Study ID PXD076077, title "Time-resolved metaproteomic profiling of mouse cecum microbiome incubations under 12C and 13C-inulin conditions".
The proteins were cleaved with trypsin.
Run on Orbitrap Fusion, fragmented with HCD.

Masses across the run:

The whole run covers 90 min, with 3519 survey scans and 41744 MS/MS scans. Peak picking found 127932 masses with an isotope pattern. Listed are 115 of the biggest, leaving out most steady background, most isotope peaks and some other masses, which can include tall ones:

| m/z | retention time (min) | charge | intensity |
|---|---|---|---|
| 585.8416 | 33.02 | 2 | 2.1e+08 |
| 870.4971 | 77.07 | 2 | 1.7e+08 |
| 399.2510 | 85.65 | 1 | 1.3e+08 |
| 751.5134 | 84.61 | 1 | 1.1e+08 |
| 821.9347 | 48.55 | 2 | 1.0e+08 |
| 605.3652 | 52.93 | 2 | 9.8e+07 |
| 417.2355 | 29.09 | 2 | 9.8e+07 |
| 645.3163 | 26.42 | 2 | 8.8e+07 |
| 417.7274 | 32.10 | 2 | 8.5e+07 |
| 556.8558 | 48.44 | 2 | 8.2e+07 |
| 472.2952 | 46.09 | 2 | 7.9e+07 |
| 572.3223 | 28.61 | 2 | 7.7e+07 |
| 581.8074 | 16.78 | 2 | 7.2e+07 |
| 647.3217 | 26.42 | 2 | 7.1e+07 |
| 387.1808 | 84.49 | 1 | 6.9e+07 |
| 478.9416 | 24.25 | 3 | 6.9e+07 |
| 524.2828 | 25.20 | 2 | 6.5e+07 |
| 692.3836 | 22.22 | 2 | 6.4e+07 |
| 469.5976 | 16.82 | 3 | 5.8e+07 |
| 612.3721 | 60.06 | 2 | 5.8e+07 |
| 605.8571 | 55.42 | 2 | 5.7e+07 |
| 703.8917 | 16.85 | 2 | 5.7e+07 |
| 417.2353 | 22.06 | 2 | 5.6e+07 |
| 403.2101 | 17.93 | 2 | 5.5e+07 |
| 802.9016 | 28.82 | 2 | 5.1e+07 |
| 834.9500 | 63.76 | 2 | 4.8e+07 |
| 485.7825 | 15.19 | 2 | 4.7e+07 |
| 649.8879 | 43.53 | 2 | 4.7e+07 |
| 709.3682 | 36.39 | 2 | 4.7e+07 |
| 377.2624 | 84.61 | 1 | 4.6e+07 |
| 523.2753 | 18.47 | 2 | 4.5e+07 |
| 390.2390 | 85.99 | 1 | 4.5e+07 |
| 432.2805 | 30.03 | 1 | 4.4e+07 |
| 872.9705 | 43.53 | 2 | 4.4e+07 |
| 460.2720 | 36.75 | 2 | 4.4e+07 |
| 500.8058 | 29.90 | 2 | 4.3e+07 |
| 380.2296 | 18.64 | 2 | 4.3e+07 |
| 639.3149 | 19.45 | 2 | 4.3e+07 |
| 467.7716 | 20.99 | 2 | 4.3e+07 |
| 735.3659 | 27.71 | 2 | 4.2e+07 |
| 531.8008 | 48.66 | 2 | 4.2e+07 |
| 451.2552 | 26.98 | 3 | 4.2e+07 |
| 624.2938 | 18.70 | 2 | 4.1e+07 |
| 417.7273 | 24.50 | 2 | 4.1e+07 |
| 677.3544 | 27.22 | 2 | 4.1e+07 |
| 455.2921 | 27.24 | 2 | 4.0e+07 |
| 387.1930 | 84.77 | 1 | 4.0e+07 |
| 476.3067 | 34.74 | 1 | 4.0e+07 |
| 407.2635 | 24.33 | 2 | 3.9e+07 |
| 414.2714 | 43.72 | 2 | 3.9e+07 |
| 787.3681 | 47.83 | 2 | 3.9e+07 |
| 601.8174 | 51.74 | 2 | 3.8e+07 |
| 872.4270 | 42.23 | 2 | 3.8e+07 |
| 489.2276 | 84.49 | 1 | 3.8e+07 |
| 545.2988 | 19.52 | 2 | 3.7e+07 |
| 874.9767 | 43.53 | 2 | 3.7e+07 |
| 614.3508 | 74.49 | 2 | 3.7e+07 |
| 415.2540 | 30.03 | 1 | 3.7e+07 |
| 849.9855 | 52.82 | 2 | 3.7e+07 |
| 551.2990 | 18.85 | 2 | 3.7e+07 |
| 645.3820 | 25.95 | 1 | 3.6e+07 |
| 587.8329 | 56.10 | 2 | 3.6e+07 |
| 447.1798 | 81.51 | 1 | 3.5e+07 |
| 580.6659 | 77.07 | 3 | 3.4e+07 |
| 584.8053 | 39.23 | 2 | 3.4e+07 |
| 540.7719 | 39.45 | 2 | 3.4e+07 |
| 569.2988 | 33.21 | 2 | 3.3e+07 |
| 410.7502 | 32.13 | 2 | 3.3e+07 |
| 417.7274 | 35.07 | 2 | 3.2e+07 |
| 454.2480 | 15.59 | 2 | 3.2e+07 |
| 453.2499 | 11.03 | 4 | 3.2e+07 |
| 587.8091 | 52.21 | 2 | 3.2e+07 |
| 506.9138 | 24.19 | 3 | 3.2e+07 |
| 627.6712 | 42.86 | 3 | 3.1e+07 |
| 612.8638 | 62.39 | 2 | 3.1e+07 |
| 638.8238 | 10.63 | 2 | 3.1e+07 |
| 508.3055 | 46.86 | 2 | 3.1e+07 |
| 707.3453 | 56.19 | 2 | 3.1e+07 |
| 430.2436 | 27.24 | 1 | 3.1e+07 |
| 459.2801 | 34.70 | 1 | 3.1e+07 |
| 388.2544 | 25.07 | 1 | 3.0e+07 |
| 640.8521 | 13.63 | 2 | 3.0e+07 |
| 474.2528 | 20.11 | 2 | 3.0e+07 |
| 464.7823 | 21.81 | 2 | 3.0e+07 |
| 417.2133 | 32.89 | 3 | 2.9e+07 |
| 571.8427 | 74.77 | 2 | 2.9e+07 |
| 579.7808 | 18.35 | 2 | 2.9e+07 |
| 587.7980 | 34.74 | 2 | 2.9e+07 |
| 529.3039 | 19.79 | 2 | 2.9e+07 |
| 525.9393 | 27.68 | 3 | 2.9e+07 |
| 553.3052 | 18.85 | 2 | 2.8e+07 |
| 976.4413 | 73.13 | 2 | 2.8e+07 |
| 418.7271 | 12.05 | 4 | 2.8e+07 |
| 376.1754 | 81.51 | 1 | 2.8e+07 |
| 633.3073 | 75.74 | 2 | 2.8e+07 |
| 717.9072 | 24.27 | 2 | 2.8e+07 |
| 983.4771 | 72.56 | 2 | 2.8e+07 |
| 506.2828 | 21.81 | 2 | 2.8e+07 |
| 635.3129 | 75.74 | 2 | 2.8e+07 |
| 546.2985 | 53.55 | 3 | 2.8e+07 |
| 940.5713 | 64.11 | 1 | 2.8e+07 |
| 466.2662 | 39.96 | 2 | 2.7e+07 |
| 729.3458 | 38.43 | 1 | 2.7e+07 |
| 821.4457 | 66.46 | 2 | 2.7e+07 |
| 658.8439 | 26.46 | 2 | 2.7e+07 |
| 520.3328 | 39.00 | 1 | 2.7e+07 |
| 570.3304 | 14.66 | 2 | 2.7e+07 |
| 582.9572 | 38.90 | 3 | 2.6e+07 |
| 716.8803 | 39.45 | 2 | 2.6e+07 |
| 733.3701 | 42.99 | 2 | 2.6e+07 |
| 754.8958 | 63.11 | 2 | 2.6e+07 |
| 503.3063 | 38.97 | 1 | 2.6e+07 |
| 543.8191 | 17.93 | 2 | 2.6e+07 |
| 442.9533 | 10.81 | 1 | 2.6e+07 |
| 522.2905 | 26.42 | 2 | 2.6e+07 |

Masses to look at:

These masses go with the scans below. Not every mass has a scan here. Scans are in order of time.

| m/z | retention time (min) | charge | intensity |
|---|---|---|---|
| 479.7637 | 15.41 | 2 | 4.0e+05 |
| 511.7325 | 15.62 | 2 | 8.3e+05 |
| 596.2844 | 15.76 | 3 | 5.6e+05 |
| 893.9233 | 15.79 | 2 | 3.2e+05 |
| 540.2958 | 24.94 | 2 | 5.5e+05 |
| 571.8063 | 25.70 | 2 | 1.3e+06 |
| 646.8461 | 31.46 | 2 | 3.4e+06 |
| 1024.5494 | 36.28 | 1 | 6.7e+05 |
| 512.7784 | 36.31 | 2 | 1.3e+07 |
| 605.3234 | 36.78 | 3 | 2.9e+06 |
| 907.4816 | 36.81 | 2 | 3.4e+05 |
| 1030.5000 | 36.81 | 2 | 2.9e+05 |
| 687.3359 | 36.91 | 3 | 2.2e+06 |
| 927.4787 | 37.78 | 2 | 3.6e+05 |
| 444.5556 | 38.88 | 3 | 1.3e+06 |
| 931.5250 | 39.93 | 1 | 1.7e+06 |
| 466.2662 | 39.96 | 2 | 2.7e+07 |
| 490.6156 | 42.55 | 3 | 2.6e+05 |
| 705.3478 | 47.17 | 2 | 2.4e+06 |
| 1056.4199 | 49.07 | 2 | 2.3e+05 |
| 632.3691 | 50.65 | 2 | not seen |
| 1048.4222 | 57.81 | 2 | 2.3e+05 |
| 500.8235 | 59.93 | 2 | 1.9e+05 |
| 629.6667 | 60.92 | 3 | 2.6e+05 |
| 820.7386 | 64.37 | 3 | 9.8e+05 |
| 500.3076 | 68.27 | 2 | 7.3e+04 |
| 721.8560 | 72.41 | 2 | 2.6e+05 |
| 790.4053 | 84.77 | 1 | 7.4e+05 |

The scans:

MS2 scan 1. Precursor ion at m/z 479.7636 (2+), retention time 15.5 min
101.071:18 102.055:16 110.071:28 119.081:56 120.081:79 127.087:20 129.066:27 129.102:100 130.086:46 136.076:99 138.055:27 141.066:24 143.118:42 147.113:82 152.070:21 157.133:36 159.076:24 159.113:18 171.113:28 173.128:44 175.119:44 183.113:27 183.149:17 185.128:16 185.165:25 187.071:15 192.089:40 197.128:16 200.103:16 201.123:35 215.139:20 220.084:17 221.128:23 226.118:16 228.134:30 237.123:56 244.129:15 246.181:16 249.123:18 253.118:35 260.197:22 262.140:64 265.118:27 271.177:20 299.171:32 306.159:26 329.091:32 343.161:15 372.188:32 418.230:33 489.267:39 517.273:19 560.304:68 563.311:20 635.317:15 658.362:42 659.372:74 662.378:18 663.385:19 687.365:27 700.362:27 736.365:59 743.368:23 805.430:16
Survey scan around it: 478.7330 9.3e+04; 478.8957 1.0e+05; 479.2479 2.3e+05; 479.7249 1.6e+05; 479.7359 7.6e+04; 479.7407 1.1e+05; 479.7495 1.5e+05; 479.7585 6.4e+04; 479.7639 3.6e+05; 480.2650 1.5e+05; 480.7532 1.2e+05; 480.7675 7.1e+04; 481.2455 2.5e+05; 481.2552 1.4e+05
Interpreted peaks: y1 +K at 147.113, y2 +I at 260.197, y4 +ND at 489.267, y5 +A at 560.304, y6 +V at 659.372, b2 +LA at 185.128, y1-H2O at 129.102, y1-NH3 at 130.086, a2 at 157.133
Candidate: LADVANDIK - 90%

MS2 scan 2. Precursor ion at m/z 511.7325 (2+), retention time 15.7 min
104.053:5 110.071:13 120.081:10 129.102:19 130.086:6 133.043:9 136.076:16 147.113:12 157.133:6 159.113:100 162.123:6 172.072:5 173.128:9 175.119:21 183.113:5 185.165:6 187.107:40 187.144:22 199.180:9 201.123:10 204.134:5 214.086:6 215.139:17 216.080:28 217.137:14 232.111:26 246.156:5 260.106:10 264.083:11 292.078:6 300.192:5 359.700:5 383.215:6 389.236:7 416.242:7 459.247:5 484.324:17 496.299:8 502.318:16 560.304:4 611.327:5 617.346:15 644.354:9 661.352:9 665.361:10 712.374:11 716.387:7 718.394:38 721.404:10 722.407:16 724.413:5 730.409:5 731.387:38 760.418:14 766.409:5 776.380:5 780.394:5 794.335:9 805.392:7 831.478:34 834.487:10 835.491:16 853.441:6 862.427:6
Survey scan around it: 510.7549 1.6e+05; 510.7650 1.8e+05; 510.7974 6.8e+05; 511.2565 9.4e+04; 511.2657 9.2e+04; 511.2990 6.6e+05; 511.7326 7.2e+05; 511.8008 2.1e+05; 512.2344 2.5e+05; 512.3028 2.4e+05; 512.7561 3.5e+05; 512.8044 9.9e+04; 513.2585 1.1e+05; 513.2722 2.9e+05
Interpreted peaks: y1 +R at 175.119, y4 +PIV at 484.324, y5 +C(cam) at 644.354, y6 +S at 731.387, y7 +M at 862.427, b2 +C(cam)M at 292.078, a1 at 133.043, a2 at 264.083, imm M at 104.053
Candidate: C(cam)MSC(cam)PIVR - 90%

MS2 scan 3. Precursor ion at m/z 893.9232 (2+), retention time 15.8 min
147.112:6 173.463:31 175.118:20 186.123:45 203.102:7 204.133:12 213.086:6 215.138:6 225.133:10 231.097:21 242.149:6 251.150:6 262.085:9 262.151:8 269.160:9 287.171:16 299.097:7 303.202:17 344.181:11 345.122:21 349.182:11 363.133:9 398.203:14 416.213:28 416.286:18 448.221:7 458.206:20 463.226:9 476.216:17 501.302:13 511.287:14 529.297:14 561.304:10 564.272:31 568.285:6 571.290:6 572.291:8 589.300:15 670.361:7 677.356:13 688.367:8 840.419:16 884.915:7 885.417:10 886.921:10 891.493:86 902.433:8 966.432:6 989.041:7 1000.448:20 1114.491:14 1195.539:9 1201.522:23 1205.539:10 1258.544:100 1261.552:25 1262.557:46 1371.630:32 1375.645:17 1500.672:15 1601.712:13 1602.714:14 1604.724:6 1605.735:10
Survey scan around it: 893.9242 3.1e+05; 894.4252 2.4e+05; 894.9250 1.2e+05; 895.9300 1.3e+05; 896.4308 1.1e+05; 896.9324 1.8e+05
Interpreted peaks: y1 +R at 175.118, y2 +S at 262.151, y3 +S at 349.182, y4 +N at 463.226, y5 +T at 564.272, y6 +I at 677.356, y7 +Y at 840.419, y8 +C(cam) at 1000.448, y9 +N at 1114.491, y10 +S at 1201.522, y11 +G at 1258.544, y12 +I at 1371.630, y13 +E at 1500.672, y14 +T at 1601.712, b2 +GK at 186.123, b3 +T at 287.171, b4 +E at 416.213, b5 +I at 529.297, b3-H2O at 269.160, b4-H2O at 398.203, b5-H2O at 511.287, a5 at 501.302, precursor-H2O++ at 884.915, TE-CO internal at 203.102, TE-H2O internal at 213.086, IT internal at 215.138, TE internal at 231.097, TEI internal at 344.181, precursor-H2O++ 13C at 885.417, y14 13C at 1602.714
Candidate: GKTEIGSNC(cam)YITNSSR - 99%

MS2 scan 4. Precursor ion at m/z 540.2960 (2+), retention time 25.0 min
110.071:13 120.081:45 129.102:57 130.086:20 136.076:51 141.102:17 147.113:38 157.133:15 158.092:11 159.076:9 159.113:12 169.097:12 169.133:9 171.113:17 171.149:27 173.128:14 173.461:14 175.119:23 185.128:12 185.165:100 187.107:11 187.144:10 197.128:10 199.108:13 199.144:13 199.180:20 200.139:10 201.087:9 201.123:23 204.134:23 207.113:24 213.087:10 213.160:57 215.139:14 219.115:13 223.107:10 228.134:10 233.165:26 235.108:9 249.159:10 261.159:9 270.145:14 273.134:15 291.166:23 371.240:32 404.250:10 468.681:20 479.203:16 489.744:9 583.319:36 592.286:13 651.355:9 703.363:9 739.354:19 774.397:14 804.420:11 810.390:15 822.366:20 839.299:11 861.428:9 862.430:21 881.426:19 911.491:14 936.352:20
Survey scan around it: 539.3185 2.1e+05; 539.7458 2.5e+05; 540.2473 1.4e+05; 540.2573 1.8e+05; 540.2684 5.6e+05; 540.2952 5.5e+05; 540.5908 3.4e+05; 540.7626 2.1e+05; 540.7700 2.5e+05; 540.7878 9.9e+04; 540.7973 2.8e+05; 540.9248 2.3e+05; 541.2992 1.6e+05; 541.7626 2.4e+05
Interpreted peaks: y1 +R at 175.119, y3 +PV at 371.240, y5 +PD at 583.319, y8 +TNL at 911.491, b2 +AP at 169.097, b3 +T at 270.145, y1-NH3 at 158.092, a2 at 141.102
Candidate: APTNLPDPVR - 55%
Apparently also in the isolation window: TPAAFLGSC(cam)R (2+, m/z 540.27): b2 at 199.108, y4 at 479.203, y5 at 592.286, y6 at 739.354, y7 at 810.390, y8 at 881.426

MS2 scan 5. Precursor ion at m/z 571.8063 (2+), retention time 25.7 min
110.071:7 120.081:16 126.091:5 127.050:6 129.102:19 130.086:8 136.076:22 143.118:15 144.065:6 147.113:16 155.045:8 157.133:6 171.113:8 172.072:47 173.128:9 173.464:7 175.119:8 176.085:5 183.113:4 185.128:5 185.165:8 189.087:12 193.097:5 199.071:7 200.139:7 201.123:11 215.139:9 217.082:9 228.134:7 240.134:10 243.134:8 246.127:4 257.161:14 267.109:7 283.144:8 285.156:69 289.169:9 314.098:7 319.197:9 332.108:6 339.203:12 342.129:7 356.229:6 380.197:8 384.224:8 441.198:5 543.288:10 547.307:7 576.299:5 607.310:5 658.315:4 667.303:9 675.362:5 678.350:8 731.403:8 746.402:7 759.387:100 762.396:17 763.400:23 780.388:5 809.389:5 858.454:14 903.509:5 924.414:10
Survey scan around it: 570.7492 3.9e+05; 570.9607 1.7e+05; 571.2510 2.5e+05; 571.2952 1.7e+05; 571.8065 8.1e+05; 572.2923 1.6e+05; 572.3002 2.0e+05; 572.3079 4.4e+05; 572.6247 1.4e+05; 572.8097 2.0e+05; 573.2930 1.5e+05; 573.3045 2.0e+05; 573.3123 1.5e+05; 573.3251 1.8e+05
Interpreted peaks: y1 +K at 147.113, y3 +TA at 319.197, y5 +EV at 547.307, y7 +PD at 759.387, y7++ at 380.197, y8 +V at 858.454, b2 +GN at 172.072, b3 +L at 285.156, b4 +V at 384.224, y1-H2O at 129.102, y1-NH3 at 130.086, y2-H2O at 200.139, y2-NH3 at 201.123, b2-NH3 at 155.045, a3 at 257.161, a4 at 356.229, NL internal at 228.134, PDE internal at 342.129, VPDE internal at 441.198
Candidate: GNLVPDEVTAK - 99%
Apparently also in the isolation window: DTDMATEMVK (2+, m/z 570.75): b2 at 217.082, b3 at 332.108, y5 at 607.310, y6 at 678.350, y7 at 809.389, y8 at 924.414

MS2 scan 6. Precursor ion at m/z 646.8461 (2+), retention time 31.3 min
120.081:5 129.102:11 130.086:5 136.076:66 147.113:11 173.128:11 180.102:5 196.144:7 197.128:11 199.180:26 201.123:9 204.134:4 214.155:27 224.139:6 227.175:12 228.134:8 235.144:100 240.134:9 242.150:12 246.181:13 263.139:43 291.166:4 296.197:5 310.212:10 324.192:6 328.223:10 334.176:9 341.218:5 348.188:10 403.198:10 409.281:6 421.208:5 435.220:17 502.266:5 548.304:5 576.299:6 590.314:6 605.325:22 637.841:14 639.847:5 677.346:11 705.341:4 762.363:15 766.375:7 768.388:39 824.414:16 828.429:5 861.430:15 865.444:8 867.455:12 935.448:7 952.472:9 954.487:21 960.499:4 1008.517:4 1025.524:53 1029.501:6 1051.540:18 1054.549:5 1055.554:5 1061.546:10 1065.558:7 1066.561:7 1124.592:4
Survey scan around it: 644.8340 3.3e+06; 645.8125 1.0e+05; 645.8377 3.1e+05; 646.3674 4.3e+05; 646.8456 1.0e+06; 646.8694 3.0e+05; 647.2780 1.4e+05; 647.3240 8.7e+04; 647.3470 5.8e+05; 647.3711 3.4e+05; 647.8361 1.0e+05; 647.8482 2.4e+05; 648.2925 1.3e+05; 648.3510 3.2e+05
Interpreted peaks: y1 +K at 147.113, y2 +V at 246.181, y6 at 576.299, y7 +T at 677.346, y8 +F at 824.414, y9 +Q at 952.472, y10 +V at 1051.540, b2 +QI at 242.150, b3 +V at 341.218, y1-H2O at 129.102, y1-NH3 at 130.086, y9-NH3 at 935.448, b2-H2O at 224.139, b3-NH3 at 324.192, b8-NH3 at 828.429, b10-H2O at 1029.501, a2 at 214.155, precursor-H2O++ at 637.841, imm F at 120.081
Candidate: QIVQFTGASDVK - 99%

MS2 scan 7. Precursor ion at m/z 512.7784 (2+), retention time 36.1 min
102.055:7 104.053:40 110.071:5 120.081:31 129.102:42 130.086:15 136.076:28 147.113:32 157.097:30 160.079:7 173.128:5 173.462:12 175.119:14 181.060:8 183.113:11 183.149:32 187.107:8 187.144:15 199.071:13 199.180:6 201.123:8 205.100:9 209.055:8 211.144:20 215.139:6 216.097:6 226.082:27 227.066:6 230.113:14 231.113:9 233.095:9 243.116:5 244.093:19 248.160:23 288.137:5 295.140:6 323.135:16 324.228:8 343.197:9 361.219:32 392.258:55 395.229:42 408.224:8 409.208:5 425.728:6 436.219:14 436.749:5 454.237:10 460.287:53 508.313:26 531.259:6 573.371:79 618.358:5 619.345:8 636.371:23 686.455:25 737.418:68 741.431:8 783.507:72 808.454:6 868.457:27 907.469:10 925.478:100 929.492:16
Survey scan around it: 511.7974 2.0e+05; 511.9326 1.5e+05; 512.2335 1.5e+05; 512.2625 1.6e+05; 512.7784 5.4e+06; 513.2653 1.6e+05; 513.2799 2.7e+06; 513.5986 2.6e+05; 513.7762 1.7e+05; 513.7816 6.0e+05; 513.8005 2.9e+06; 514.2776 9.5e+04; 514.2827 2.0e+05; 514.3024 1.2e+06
Interpreted peaks: y1 +K at 147.113, y2 +T at 248.160, y3 +F at 395.229, y4 +I at 508.313, y5 +Q at 636.371, y6 +T at 737.418, y7 +M at 868.457, y8 +G at 925.478, b2 +VG at 157.097, b3 +M at 288.137, y1-NH3 at 130.086, y5-H2O at 618.358, y5-NH3 at 619.345, y7-H2O++ at 425.728, y8-H2O at 907.469, y8-H2O++ at 454.237, a2 at 129.102, MT-CO internal at 205.100, TQ internal at 230.113, MT internal at 233.095, TQI internal at 343.197, imm M at 104.053, imm F at 120.081
Candidate: VGMTQIFTK - 99%

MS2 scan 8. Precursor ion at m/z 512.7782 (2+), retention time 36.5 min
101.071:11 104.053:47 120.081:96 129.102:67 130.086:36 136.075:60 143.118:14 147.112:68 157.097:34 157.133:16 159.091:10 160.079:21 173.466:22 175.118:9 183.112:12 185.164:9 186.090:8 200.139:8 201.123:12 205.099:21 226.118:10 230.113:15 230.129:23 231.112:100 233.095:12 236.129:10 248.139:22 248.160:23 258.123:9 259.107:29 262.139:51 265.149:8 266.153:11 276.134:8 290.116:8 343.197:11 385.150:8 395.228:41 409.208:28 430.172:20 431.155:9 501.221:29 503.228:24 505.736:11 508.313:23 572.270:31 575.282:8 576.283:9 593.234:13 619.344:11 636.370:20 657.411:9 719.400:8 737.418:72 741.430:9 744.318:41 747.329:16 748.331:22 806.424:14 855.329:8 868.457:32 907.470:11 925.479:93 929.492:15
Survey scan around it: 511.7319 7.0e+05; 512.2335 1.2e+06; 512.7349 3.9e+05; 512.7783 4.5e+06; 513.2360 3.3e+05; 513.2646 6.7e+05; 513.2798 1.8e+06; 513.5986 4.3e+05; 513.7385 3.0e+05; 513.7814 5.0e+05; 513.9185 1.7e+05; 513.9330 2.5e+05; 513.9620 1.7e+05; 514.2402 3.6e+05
The same precursor as scan 7 and at about the same time. Recurring here: scan 7's y1, y2, y3, y4, y5, y6, y7 and y8.
Interpreted peaks: y1 +K at 147.112, y2 +T at 248.160, y3 +F at 395.228, y4 +I at 508.313, y5 +Q at 636.370, y6 +T at 737.418, y7 +M at 868.457, y8 +G at 925.479, b2 +VG at 157.097, y1-NH3 at 130.086, y5-NH3 at 619.344, y8-H2O at 907.470, a2 at 129.102, MT-CO internal at 205.099, TQ internal at 230.113, MT internal at 233.095, GMT internal at 290.116, TQI internal at 343.197, imm Q at 101.071, imm M at 104.053, imm F at 120.081
Candidate: VGMTQIFTK - 99%

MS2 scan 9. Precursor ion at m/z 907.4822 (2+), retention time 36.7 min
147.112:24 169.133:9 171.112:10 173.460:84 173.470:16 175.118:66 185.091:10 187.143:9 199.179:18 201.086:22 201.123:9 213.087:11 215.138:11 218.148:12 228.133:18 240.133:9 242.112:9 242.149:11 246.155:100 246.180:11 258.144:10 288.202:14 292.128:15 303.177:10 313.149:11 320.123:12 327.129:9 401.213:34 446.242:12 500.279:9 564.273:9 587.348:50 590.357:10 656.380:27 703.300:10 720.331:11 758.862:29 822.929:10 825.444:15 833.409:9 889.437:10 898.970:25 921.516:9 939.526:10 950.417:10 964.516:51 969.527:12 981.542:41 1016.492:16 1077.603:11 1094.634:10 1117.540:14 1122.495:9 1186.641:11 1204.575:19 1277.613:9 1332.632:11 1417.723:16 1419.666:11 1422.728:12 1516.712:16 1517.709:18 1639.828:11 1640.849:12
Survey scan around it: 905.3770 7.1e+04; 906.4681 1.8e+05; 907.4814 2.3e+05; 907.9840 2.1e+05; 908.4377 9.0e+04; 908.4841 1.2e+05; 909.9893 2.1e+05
Interpreted peaks: y1 +R at 175.118, y3 +PE at 401.213, y5 +VR at 656.380, y8 +PVE at 981.542, y9 +I at 1094.634, b2 +IG at 171.112, b3 +G at 228.133, b7 at 720.331, b8 +I at 833.409, b15 at 1639.828, y8-NH3 at 964.516, y9-NH3 at 1077.603, b7-NH3 at 703.300, precursor-NH3++ at 898.970
Candidate: IGGSNYQIPVEVRPER - 90%

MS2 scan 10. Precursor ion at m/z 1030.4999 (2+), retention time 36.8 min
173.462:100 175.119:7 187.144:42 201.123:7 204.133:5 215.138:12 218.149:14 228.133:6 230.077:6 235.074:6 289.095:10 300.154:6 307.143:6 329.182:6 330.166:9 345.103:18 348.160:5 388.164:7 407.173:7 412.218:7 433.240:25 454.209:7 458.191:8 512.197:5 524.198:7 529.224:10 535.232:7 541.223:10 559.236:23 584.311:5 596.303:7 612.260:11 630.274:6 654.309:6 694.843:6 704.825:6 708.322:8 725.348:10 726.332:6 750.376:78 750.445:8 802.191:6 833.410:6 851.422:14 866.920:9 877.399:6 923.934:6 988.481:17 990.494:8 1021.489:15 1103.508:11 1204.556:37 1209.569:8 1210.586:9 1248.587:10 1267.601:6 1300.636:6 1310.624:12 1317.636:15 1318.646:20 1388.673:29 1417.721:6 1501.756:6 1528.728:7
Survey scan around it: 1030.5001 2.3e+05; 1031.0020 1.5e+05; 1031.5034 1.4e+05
Interpreted peaks: y2 +AK at 218.149, y5 +GSA at 433.240, y6 +Y at 596.303, y8 +PG at 750.376, y9 +T at 851.422, y10 +H at 988.481, y11 +D at 1103.508, y12 +T at 1204.556, y13 +L at 1317.636, y14 +A at 1388.673, y14++ at 694.843, y15 +L at 1501.756, b2 +TI at 215.138, b3 +D at 330.166, b5 +ND at 559.236, b11 at 1209.569, b12 +T at 1310.624, y2-NH3 at 201.123, y9-H2O at 833.410, b5-H2O at 541.223, b6-H2O at 654.309, b7-H2O at 725.348, b7-NH3 at 726.332, b17-H2O++ at 877.399, a2 at 187.144, precursor-H2O++ at 1021.489, DN internal at 230.077, DLA internal at 300.154, DND internal at 345.103, y13 13C at 1318.646
Candidate: TIDNDLALTDHTPGYGSAAK - 99%

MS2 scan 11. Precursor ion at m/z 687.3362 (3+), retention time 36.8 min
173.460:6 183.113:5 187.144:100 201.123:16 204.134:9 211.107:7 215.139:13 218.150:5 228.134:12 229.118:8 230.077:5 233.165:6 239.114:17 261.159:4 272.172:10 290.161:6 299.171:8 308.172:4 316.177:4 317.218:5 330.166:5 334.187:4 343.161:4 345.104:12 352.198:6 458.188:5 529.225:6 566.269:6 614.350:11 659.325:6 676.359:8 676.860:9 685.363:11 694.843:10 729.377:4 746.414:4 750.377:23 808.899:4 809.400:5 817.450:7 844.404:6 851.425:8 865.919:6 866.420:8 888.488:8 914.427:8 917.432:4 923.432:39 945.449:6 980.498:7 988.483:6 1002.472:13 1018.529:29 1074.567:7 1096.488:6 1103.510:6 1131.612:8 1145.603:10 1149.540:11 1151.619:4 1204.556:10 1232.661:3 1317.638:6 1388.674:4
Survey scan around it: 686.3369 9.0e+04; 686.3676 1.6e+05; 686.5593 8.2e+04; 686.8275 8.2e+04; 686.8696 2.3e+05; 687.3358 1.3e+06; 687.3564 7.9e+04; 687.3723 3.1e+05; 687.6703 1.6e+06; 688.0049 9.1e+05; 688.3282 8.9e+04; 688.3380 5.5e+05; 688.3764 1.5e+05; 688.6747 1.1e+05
Same neutral mass as scan 10, at another charge and at about the same time. The peaks in common include scan 10's y8, y9, y10, y11, y12, y13, y14 and y14++.
Interpreted peaks: y2 +AK at 218.150, y8 at 750.377, y9 +T at 851.425, y10 +H at 988.483, y11 +D at 1103.510, y12 +T at 1204.556, y13 +L at 1317.638, y13++ at 659.325, y14 +A at 1388.674, y14++ at 694.843, y16++ +DL at 808.899, y17++ +N at 865.919, y18++ +D at 923.432, b2 +TI at 215.139, b3 +D at 330.166, y2-NH3 at 201.123, y18-H2O++ at 914.427, a2 at 187.144, ID internal at 229.118, DN internal at 230.077, HT internal at 239.114, IDN internal at 343.161, DND internal at 345.104, IDND internal at 458.188, y16++ 13C at 809.400, y17++ 13C at 866.420
Candidate: TIDNDLALTDHTPGYGSAAK - 99%

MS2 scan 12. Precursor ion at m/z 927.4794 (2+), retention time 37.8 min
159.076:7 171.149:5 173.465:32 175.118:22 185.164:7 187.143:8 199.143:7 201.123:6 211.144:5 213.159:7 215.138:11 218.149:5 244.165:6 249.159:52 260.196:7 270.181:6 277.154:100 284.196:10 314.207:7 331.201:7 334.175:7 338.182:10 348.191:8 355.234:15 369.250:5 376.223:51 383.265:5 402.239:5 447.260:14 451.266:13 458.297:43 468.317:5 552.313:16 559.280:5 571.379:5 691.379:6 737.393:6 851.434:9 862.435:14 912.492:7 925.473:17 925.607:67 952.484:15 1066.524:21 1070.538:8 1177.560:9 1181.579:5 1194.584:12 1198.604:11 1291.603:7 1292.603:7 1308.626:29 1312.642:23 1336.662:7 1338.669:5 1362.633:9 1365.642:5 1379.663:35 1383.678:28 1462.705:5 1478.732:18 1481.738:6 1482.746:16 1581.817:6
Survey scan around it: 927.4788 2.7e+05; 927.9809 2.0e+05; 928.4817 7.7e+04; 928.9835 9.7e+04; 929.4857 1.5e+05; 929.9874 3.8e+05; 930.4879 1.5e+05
Interpreted peaks: y1 +R at 175.118, y2 +Y at 338.182, y3 +L at 451.266, y4 +T at 552.313, y6 +NA at 737.393, y7 +N at 851.434, y8 +T at 952.484, y9 +N at 1066.524, y10 +Q at 1194.584, y11 +N at 1308.626, y12 +A at 1379.663, y13 +V at 1478.732, b2 +YL at 277.154, b3 +V at 376.223, y10-NH3 at 1177.560, y11-NH3 at 1291.603, y12-NH3 at 1362.633, a2 at 249.159, VV-CO internal at 171.149, LV-CO internal at 185.164, TL-CO internal at 187.143, VV internal at 199.143, LV internal at 213.159, TL internal at 215.138, VVA internal at 270.181, LVVA internal at 383.265, y11-NH3 13C at 1292.603
Candidate: YLVVANQNTNNATLYR - 99%

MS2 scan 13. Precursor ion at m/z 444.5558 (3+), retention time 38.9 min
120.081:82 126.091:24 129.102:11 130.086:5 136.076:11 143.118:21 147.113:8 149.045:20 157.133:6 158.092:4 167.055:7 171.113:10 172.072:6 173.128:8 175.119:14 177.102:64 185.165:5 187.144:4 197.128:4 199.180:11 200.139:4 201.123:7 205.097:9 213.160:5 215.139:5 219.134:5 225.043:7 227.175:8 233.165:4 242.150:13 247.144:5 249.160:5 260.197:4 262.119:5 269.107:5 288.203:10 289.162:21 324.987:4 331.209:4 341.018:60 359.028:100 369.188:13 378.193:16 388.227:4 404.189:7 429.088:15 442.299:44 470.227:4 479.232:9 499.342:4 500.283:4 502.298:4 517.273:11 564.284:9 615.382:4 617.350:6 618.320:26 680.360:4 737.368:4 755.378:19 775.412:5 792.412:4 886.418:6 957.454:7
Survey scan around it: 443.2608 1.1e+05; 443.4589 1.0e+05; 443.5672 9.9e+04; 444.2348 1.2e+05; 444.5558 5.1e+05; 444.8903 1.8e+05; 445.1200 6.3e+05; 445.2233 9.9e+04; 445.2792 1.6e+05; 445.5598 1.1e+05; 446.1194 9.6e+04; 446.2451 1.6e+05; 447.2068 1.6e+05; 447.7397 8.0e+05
Interpreted peaks: y1 +R at 175.119, y3 +GG at 289.162, y4 +D at 404.189, y5 +L at 517.273, y6 +T at 618.320, y7 +H at 755.378, y7++ at 378.193, y8 +M at 886.418, y9 +A at 957.454, y9++ at 479.232, y11++ +GI at 564.284, b2 +GF at 205.097, b3 +G at 262.119, y1-NH3 at 158.092, y7-H2O at 737.368, y7-H2O++ at 369.188, y9-H2O++ at 470.227, a2 at 177.102, GIA internal at 242.150, imm F at 120.081
Candidate: GFGIAMHTLDGGR - 99%

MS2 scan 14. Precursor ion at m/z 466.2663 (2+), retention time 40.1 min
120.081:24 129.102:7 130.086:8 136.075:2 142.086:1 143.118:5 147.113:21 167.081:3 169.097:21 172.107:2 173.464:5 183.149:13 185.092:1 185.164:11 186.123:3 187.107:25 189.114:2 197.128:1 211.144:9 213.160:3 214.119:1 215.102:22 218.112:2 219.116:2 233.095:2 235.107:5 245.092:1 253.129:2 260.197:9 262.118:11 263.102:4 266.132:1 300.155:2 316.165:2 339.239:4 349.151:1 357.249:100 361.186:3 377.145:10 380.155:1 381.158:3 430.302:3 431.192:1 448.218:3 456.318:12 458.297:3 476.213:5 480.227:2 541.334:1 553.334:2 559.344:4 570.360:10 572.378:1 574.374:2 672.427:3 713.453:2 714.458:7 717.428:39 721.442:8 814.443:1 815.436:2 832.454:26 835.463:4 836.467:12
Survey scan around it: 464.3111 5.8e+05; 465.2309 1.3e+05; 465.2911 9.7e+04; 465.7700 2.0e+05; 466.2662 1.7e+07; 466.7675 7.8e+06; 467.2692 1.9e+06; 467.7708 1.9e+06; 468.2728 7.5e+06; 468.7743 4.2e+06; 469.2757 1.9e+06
Interpreted peaks: y1 +K at 147.113, y2 +I at 260.197, y3 +P at 357.249, y4 +V at 456.318, y5 +N at 570.360, y6 +F at 717.428, y7 +D at 832.454, b2 +VD at 215.102, b4 +FN at 476.213, y1-H2O at 129.102, y1-NH3 at 130.086, y3-H2O at 339.239, y5-NH3 at 553.334, y7-H2O at 814.443, y7-NH3 at 815.436, a2 at 187.107, a4 at 448.218, PI-CO internal at 183.149, NV-CO internal at 186.123, VP internal at 197.128, PI internal at 211.144, NV internal at 214.119, DF-CO internal at 235.107, FN internal at 262.118, DF internal at 263.102, FNV internal at 361.186, DFN internal at 377.145, imm F at 120.081
Candidate: VDFNVPIK - 99%

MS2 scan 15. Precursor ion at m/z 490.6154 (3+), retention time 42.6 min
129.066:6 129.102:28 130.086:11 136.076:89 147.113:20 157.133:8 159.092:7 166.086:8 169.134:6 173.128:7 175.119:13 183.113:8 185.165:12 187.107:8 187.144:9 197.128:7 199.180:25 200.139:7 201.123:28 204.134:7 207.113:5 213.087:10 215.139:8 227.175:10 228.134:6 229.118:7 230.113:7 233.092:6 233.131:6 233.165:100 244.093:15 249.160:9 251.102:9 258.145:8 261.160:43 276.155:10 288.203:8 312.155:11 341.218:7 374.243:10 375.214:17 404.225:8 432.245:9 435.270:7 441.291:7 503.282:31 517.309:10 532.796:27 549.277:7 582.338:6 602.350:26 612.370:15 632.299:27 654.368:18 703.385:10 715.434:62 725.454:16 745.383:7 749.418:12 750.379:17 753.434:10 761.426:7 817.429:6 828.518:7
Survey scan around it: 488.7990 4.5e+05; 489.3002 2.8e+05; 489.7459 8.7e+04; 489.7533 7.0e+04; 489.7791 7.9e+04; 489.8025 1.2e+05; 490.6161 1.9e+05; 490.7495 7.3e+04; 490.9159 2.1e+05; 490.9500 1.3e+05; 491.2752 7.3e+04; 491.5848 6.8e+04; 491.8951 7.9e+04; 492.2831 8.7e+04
Interpreted peaks: y1 +K at 147.113, y2 +G at 204.134, y7 at 632.299, y8 +I at 745.383, b6 at 612.370, b7 +L at 725.454, y1-H2O at 129.102, y1-NH3 at 130.086, y2-NH3 at 187.107, y3-NH3 at 258.145
Candidate: KGEILALIGENGAGK - 85%

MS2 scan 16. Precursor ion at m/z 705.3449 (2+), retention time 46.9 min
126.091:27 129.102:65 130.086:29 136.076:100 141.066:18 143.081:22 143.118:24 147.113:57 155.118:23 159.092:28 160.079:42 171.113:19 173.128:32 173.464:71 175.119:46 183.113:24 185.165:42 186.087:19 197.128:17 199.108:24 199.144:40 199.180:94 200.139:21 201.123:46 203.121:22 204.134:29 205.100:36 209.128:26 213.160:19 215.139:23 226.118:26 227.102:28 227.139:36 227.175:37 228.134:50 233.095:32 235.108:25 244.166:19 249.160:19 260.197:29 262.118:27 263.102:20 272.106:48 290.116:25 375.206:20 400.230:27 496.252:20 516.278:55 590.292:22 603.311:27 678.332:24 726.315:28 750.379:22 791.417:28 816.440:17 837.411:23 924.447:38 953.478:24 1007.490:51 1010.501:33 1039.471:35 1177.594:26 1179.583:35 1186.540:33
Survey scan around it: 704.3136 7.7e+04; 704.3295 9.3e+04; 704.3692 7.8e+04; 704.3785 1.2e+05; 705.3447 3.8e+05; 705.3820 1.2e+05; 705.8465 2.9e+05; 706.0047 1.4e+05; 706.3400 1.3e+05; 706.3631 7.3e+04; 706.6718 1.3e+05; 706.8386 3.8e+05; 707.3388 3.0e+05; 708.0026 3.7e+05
Interpreted peaks: y1 +K at 147.113, y2 +L at 260.197, y6 at 678.332, y7 +L at 791.417, y9 +SE at 1007.490, y11 +GL at 1177.594, b2 +MT at 233.095, b3 +G at 290.116, y1-H2O at 129.102, y1-NH3 at 130.086, b3-H2O at 272.106, a2 at 205.100, a3 at 262.118
Candidate: MTGLSELSTDDLK - 99%

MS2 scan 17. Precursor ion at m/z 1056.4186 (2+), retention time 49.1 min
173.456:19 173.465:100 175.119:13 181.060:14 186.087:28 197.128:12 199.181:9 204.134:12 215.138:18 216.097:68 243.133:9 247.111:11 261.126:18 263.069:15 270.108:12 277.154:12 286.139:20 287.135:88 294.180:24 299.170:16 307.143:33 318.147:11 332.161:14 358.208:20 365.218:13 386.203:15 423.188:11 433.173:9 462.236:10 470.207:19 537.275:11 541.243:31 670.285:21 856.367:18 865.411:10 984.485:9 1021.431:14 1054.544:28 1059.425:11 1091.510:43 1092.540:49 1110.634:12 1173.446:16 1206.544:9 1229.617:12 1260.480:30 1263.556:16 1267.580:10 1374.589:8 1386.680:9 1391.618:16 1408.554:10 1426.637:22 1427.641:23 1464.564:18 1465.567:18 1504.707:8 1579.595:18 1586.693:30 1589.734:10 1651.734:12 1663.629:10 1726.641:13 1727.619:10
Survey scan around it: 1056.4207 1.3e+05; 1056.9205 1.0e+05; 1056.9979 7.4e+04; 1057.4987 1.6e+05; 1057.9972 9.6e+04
Interpreted peaks: y2 +C(cam)K at 307.143, y3 +Y at 470.207, y4 +A at 541.243, y5 +E at 670.285, y6 +W at 856.367, y9 +DSD at 1173.446, y10 +S at 1260.480, y12 +GF at 1464.564, y13 +D at 1579.595, y14 +M(ox) at 1726.641, b2 +SQ at 216.097, b3 +A at 287.135, b4 +V at 386.203, b3-NH3 at 270.108, a4 at 358.208, AVM(ox) internal at 318.147, AVM(ox)D internal at 433.173, y12 13C at 1465.567
Candidate: SQAVM(ox)DGFSDSDWEAYC(cam)K - 99%
Apparently also in the isolation window: ANLYDGSYHPVDSSELAFK (2+, m/z 1057.00): b2 at 186.087, y2 at 294.180, b3 at 299.170, y3 at 365.218, b4 at 462.236, b9 at 1021.431, y11 at 1229.617

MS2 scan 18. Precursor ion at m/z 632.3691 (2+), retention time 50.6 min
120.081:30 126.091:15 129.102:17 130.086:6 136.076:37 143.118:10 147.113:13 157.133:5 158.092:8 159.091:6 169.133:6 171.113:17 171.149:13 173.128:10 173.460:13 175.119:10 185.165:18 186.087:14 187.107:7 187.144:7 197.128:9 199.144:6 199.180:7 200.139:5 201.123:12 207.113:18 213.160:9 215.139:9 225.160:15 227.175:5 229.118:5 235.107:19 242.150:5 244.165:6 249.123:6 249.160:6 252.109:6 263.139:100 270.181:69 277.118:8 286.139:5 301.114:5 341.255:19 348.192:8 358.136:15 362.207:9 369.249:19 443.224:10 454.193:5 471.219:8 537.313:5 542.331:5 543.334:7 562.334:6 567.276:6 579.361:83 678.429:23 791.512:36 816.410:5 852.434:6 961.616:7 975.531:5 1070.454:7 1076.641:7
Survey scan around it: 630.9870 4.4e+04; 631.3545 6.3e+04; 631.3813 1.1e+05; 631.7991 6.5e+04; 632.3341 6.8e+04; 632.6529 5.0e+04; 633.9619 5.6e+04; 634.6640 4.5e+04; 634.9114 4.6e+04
Interpreted peaks: y1 +R at 175.119, y5 at 579.361, y6 +V at 678.429, y7 +L at 791.512, y9 +GI at 961.616, b3 +DAN at 301.114, b4 +G at 358.136, b5 +I at 471.219, y1-NH3 at 158.092, y5-NH3 at 562.334, b5-NH3 at 454.193, b6-NH3 at 567.276, a5 at 443.224
Candidate: DANGILVPPPLR with an M+2 precursor - 99%

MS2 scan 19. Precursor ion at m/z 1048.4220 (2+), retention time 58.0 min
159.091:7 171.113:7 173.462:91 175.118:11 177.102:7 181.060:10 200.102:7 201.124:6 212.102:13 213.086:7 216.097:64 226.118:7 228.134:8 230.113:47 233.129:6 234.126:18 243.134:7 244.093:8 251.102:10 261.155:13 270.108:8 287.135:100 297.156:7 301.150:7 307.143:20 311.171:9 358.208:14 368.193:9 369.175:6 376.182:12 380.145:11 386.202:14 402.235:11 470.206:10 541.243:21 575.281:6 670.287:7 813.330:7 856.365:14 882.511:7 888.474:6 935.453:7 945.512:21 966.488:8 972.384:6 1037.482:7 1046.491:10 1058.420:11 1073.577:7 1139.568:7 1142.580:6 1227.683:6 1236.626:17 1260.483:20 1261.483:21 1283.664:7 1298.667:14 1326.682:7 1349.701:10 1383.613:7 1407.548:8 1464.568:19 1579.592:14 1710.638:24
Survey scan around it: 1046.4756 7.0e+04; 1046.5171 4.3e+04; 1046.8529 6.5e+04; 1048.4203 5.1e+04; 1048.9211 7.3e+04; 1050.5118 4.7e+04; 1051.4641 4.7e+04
Relative to scan 17, the neutral mass is about 15.99 Da lighter. The peaks in common include that scan's y2, y3, y4, y5, y6, y10, y12 and y13. Shifted by that mass: that scan's y14 to 1710.638.
Interpreted peaks: y2 +C(cam)K at 307.143, y3 +Y at 470.206, y4 +A at 541.243, y5 +E at 670.287, y6 +W at 856.365, y8 +SD at 1058.420, y10 +SD at 1260.483, y11 +F at 1407.548, y12 +G at 1464.568, y13 +D at 1579.592, y14 +M at 1710.638, b2 +SQ at 216.097, b3 +A at 287.135, b4 +V at 386.202, b3-NH3 at 270.108, b4-H2O at 368.193, b4-NH3 at 369.175, a4 at 358.208, AV internal at 171.113, QA internal at 200.102, imm W at 159.091, y10 13C at 1261.483
Candidate: SQAVMDGFSDSDWEAYC(cam)K - 99%

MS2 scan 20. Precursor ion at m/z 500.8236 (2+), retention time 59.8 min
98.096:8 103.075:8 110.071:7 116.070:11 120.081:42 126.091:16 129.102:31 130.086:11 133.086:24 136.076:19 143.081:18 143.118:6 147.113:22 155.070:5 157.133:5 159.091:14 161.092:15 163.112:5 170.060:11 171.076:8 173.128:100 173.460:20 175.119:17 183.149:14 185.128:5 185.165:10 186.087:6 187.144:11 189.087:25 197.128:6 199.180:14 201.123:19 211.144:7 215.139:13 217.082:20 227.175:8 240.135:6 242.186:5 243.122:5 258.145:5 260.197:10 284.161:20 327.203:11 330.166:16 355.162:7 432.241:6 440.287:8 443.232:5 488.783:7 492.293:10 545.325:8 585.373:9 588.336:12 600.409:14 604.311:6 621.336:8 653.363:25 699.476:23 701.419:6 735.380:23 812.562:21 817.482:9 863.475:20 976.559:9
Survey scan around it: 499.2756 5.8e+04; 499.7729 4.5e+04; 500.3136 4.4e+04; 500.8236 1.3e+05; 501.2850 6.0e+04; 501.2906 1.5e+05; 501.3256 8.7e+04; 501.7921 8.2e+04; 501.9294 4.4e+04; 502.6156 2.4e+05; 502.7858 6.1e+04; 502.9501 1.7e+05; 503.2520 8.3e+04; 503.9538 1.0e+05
Interpreted peaks: y1 +K at 147.113, y2 +L at 260.197, y5 +NLI at 600.409, y6 +V at 699.476, y7 +L at 812.562, b2 +ST at 189.087, y1-H2O at 129.102, y1-NH3 at 130.086, y2-H2O at 242.186, b2-H2O at 171.076, b3-H2O at 284.161, a2 at 161.092
Candidate: STLVNLILK - 99%

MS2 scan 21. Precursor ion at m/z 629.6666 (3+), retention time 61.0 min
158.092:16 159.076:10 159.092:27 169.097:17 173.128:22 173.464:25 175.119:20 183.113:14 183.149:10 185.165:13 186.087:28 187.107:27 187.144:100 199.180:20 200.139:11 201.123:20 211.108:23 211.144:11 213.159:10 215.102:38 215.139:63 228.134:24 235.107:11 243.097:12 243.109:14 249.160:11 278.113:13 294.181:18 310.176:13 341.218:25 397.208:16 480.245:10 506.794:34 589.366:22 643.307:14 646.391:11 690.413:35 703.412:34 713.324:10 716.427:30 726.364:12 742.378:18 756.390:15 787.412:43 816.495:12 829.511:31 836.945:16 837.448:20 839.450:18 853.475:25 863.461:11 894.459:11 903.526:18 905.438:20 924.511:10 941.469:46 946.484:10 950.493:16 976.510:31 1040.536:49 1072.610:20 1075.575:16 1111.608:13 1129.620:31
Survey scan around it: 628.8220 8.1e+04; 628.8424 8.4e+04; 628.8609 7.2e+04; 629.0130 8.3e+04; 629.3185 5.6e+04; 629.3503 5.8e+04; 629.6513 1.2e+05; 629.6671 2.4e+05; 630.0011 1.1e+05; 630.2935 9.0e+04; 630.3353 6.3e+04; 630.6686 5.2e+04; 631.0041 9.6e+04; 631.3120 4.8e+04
Interpreted peaks: y2 +YK at 310.176, y3 +S at 397.208, y6 +SEI at 726.364, y7 +I at 839.450, y8 +H at 976.510, y9 +V at 1075.575, y15++ at 787.412, y16++ +V at 836.945, y17++ +D at 894.459, b2 +VD at 215.102, y8-NH3++ at 480.245, a2 at 187.107, y16++ 13C at 837.448
Candidate: VDVGGVDGLVHISEISYK - 99%

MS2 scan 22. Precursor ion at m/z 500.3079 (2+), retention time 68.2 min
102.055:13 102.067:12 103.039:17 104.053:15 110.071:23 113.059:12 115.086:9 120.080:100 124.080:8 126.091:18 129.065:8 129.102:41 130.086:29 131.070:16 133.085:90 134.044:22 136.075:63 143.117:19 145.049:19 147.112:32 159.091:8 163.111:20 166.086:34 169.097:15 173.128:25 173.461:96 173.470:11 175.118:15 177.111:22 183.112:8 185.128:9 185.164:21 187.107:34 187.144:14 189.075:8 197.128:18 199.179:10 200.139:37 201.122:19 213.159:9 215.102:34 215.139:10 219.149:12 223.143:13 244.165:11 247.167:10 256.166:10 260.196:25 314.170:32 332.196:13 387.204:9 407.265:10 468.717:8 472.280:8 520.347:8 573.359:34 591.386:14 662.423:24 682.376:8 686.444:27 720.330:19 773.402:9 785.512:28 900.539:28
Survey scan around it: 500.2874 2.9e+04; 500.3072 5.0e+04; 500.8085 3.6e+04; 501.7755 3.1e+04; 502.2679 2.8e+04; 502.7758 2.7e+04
Interpreted peaks: y1 +K at 147.112, y2 +L at 260.196, y5 +AEL at 573.359, y6 +I at 686.444, y7 +V at 785.512, y8 +D at 900.539, b2 +VD at 215.102, b3 +V at 314.170, y1-H2O at 129.102, y1-NH3 at 130.086, a2 at 187.107, imm E at 102.055
Candidate: VDVIAELLK - 99%

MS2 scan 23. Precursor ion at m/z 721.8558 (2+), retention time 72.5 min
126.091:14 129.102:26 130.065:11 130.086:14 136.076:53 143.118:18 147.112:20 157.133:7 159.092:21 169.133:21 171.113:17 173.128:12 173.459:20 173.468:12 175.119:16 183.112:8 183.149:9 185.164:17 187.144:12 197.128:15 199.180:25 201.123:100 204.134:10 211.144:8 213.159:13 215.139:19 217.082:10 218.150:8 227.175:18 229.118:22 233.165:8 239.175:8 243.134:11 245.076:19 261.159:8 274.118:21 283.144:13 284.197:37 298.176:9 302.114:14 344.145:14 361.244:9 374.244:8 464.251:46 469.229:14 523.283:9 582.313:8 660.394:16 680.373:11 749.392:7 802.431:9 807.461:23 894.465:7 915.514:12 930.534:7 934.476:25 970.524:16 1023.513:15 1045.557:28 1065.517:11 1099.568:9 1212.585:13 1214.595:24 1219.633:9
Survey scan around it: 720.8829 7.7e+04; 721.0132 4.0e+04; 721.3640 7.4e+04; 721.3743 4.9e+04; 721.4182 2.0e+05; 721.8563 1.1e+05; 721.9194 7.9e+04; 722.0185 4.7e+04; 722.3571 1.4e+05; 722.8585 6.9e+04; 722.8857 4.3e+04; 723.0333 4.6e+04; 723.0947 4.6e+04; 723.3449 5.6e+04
Interpreted peaks: y1 +K at 147.112, y3 +TL at 361.244, y6 +GLE at 660.394, y7 +F at 807.461, y8 +Y at 970.524, y9 +E at 1099.568, y10 +D at 1214.595, b2 +DI at 229.118, b3 +D at 344.145, y1-H2O at 129.102, y1-NH3 at 130.086, a2 at 201.123, imm Y at 136.076
Candidate: DIDEYFGLETLK - 98%

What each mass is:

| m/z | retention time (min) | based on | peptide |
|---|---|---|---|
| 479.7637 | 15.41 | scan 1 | LADVANDIK |
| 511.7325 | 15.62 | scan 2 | C(cam)MSC(cam)PIVR |
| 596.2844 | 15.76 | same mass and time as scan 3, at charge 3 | GKTEIGSNC(cam)YITNSSR |
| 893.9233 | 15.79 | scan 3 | GKTEIGSNC(cam)YITNSSR |
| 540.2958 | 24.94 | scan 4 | APTNLPDPVR (uncertain) |
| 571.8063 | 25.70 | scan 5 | GNLVPDEVTAK |
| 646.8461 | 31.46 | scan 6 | QIVQFTGASDVK |
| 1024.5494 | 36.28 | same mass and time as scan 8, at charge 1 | VGMTQIFTK |
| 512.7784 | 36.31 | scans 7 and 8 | VGMTQIFTK |
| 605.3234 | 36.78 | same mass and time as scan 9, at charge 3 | IGGSNYQIPVEVRPER |
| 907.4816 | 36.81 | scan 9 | IGGSNYQIPVEVRPER |
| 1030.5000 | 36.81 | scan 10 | TIDNDLALTDHTPGYGSAAK |
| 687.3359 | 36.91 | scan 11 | TIDNDLALTDHTPGYGSAAK |
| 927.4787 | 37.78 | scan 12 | YLVVANQNTNNATLYR |
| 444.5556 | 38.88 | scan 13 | GFGIAMHTLDGGR |
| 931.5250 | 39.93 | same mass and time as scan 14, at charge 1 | VDFNVPIK |
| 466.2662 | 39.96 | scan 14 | VDFNVPIK |
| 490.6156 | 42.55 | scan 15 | KGEILALIGENGAGK |
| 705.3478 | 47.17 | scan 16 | MTGLSELSTDDLK |
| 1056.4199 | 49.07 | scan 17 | SQAVM(ox)DGFSDSDWEAYC(cam)K |
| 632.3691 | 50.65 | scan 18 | DANGILVPPPLR with an M+2 precursor |
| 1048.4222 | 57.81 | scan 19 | SQAVMDGFSDSDWEAYC(cam)K |
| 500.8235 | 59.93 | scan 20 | STLVNLILK |
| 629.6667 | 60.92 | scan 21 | VDVGGVDGLVHISEISYK |
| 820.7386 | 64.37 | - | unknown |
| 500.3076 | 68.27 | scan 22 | VDVIAELLK |
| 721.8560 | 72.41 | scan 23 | DIDEYFGLETLK |
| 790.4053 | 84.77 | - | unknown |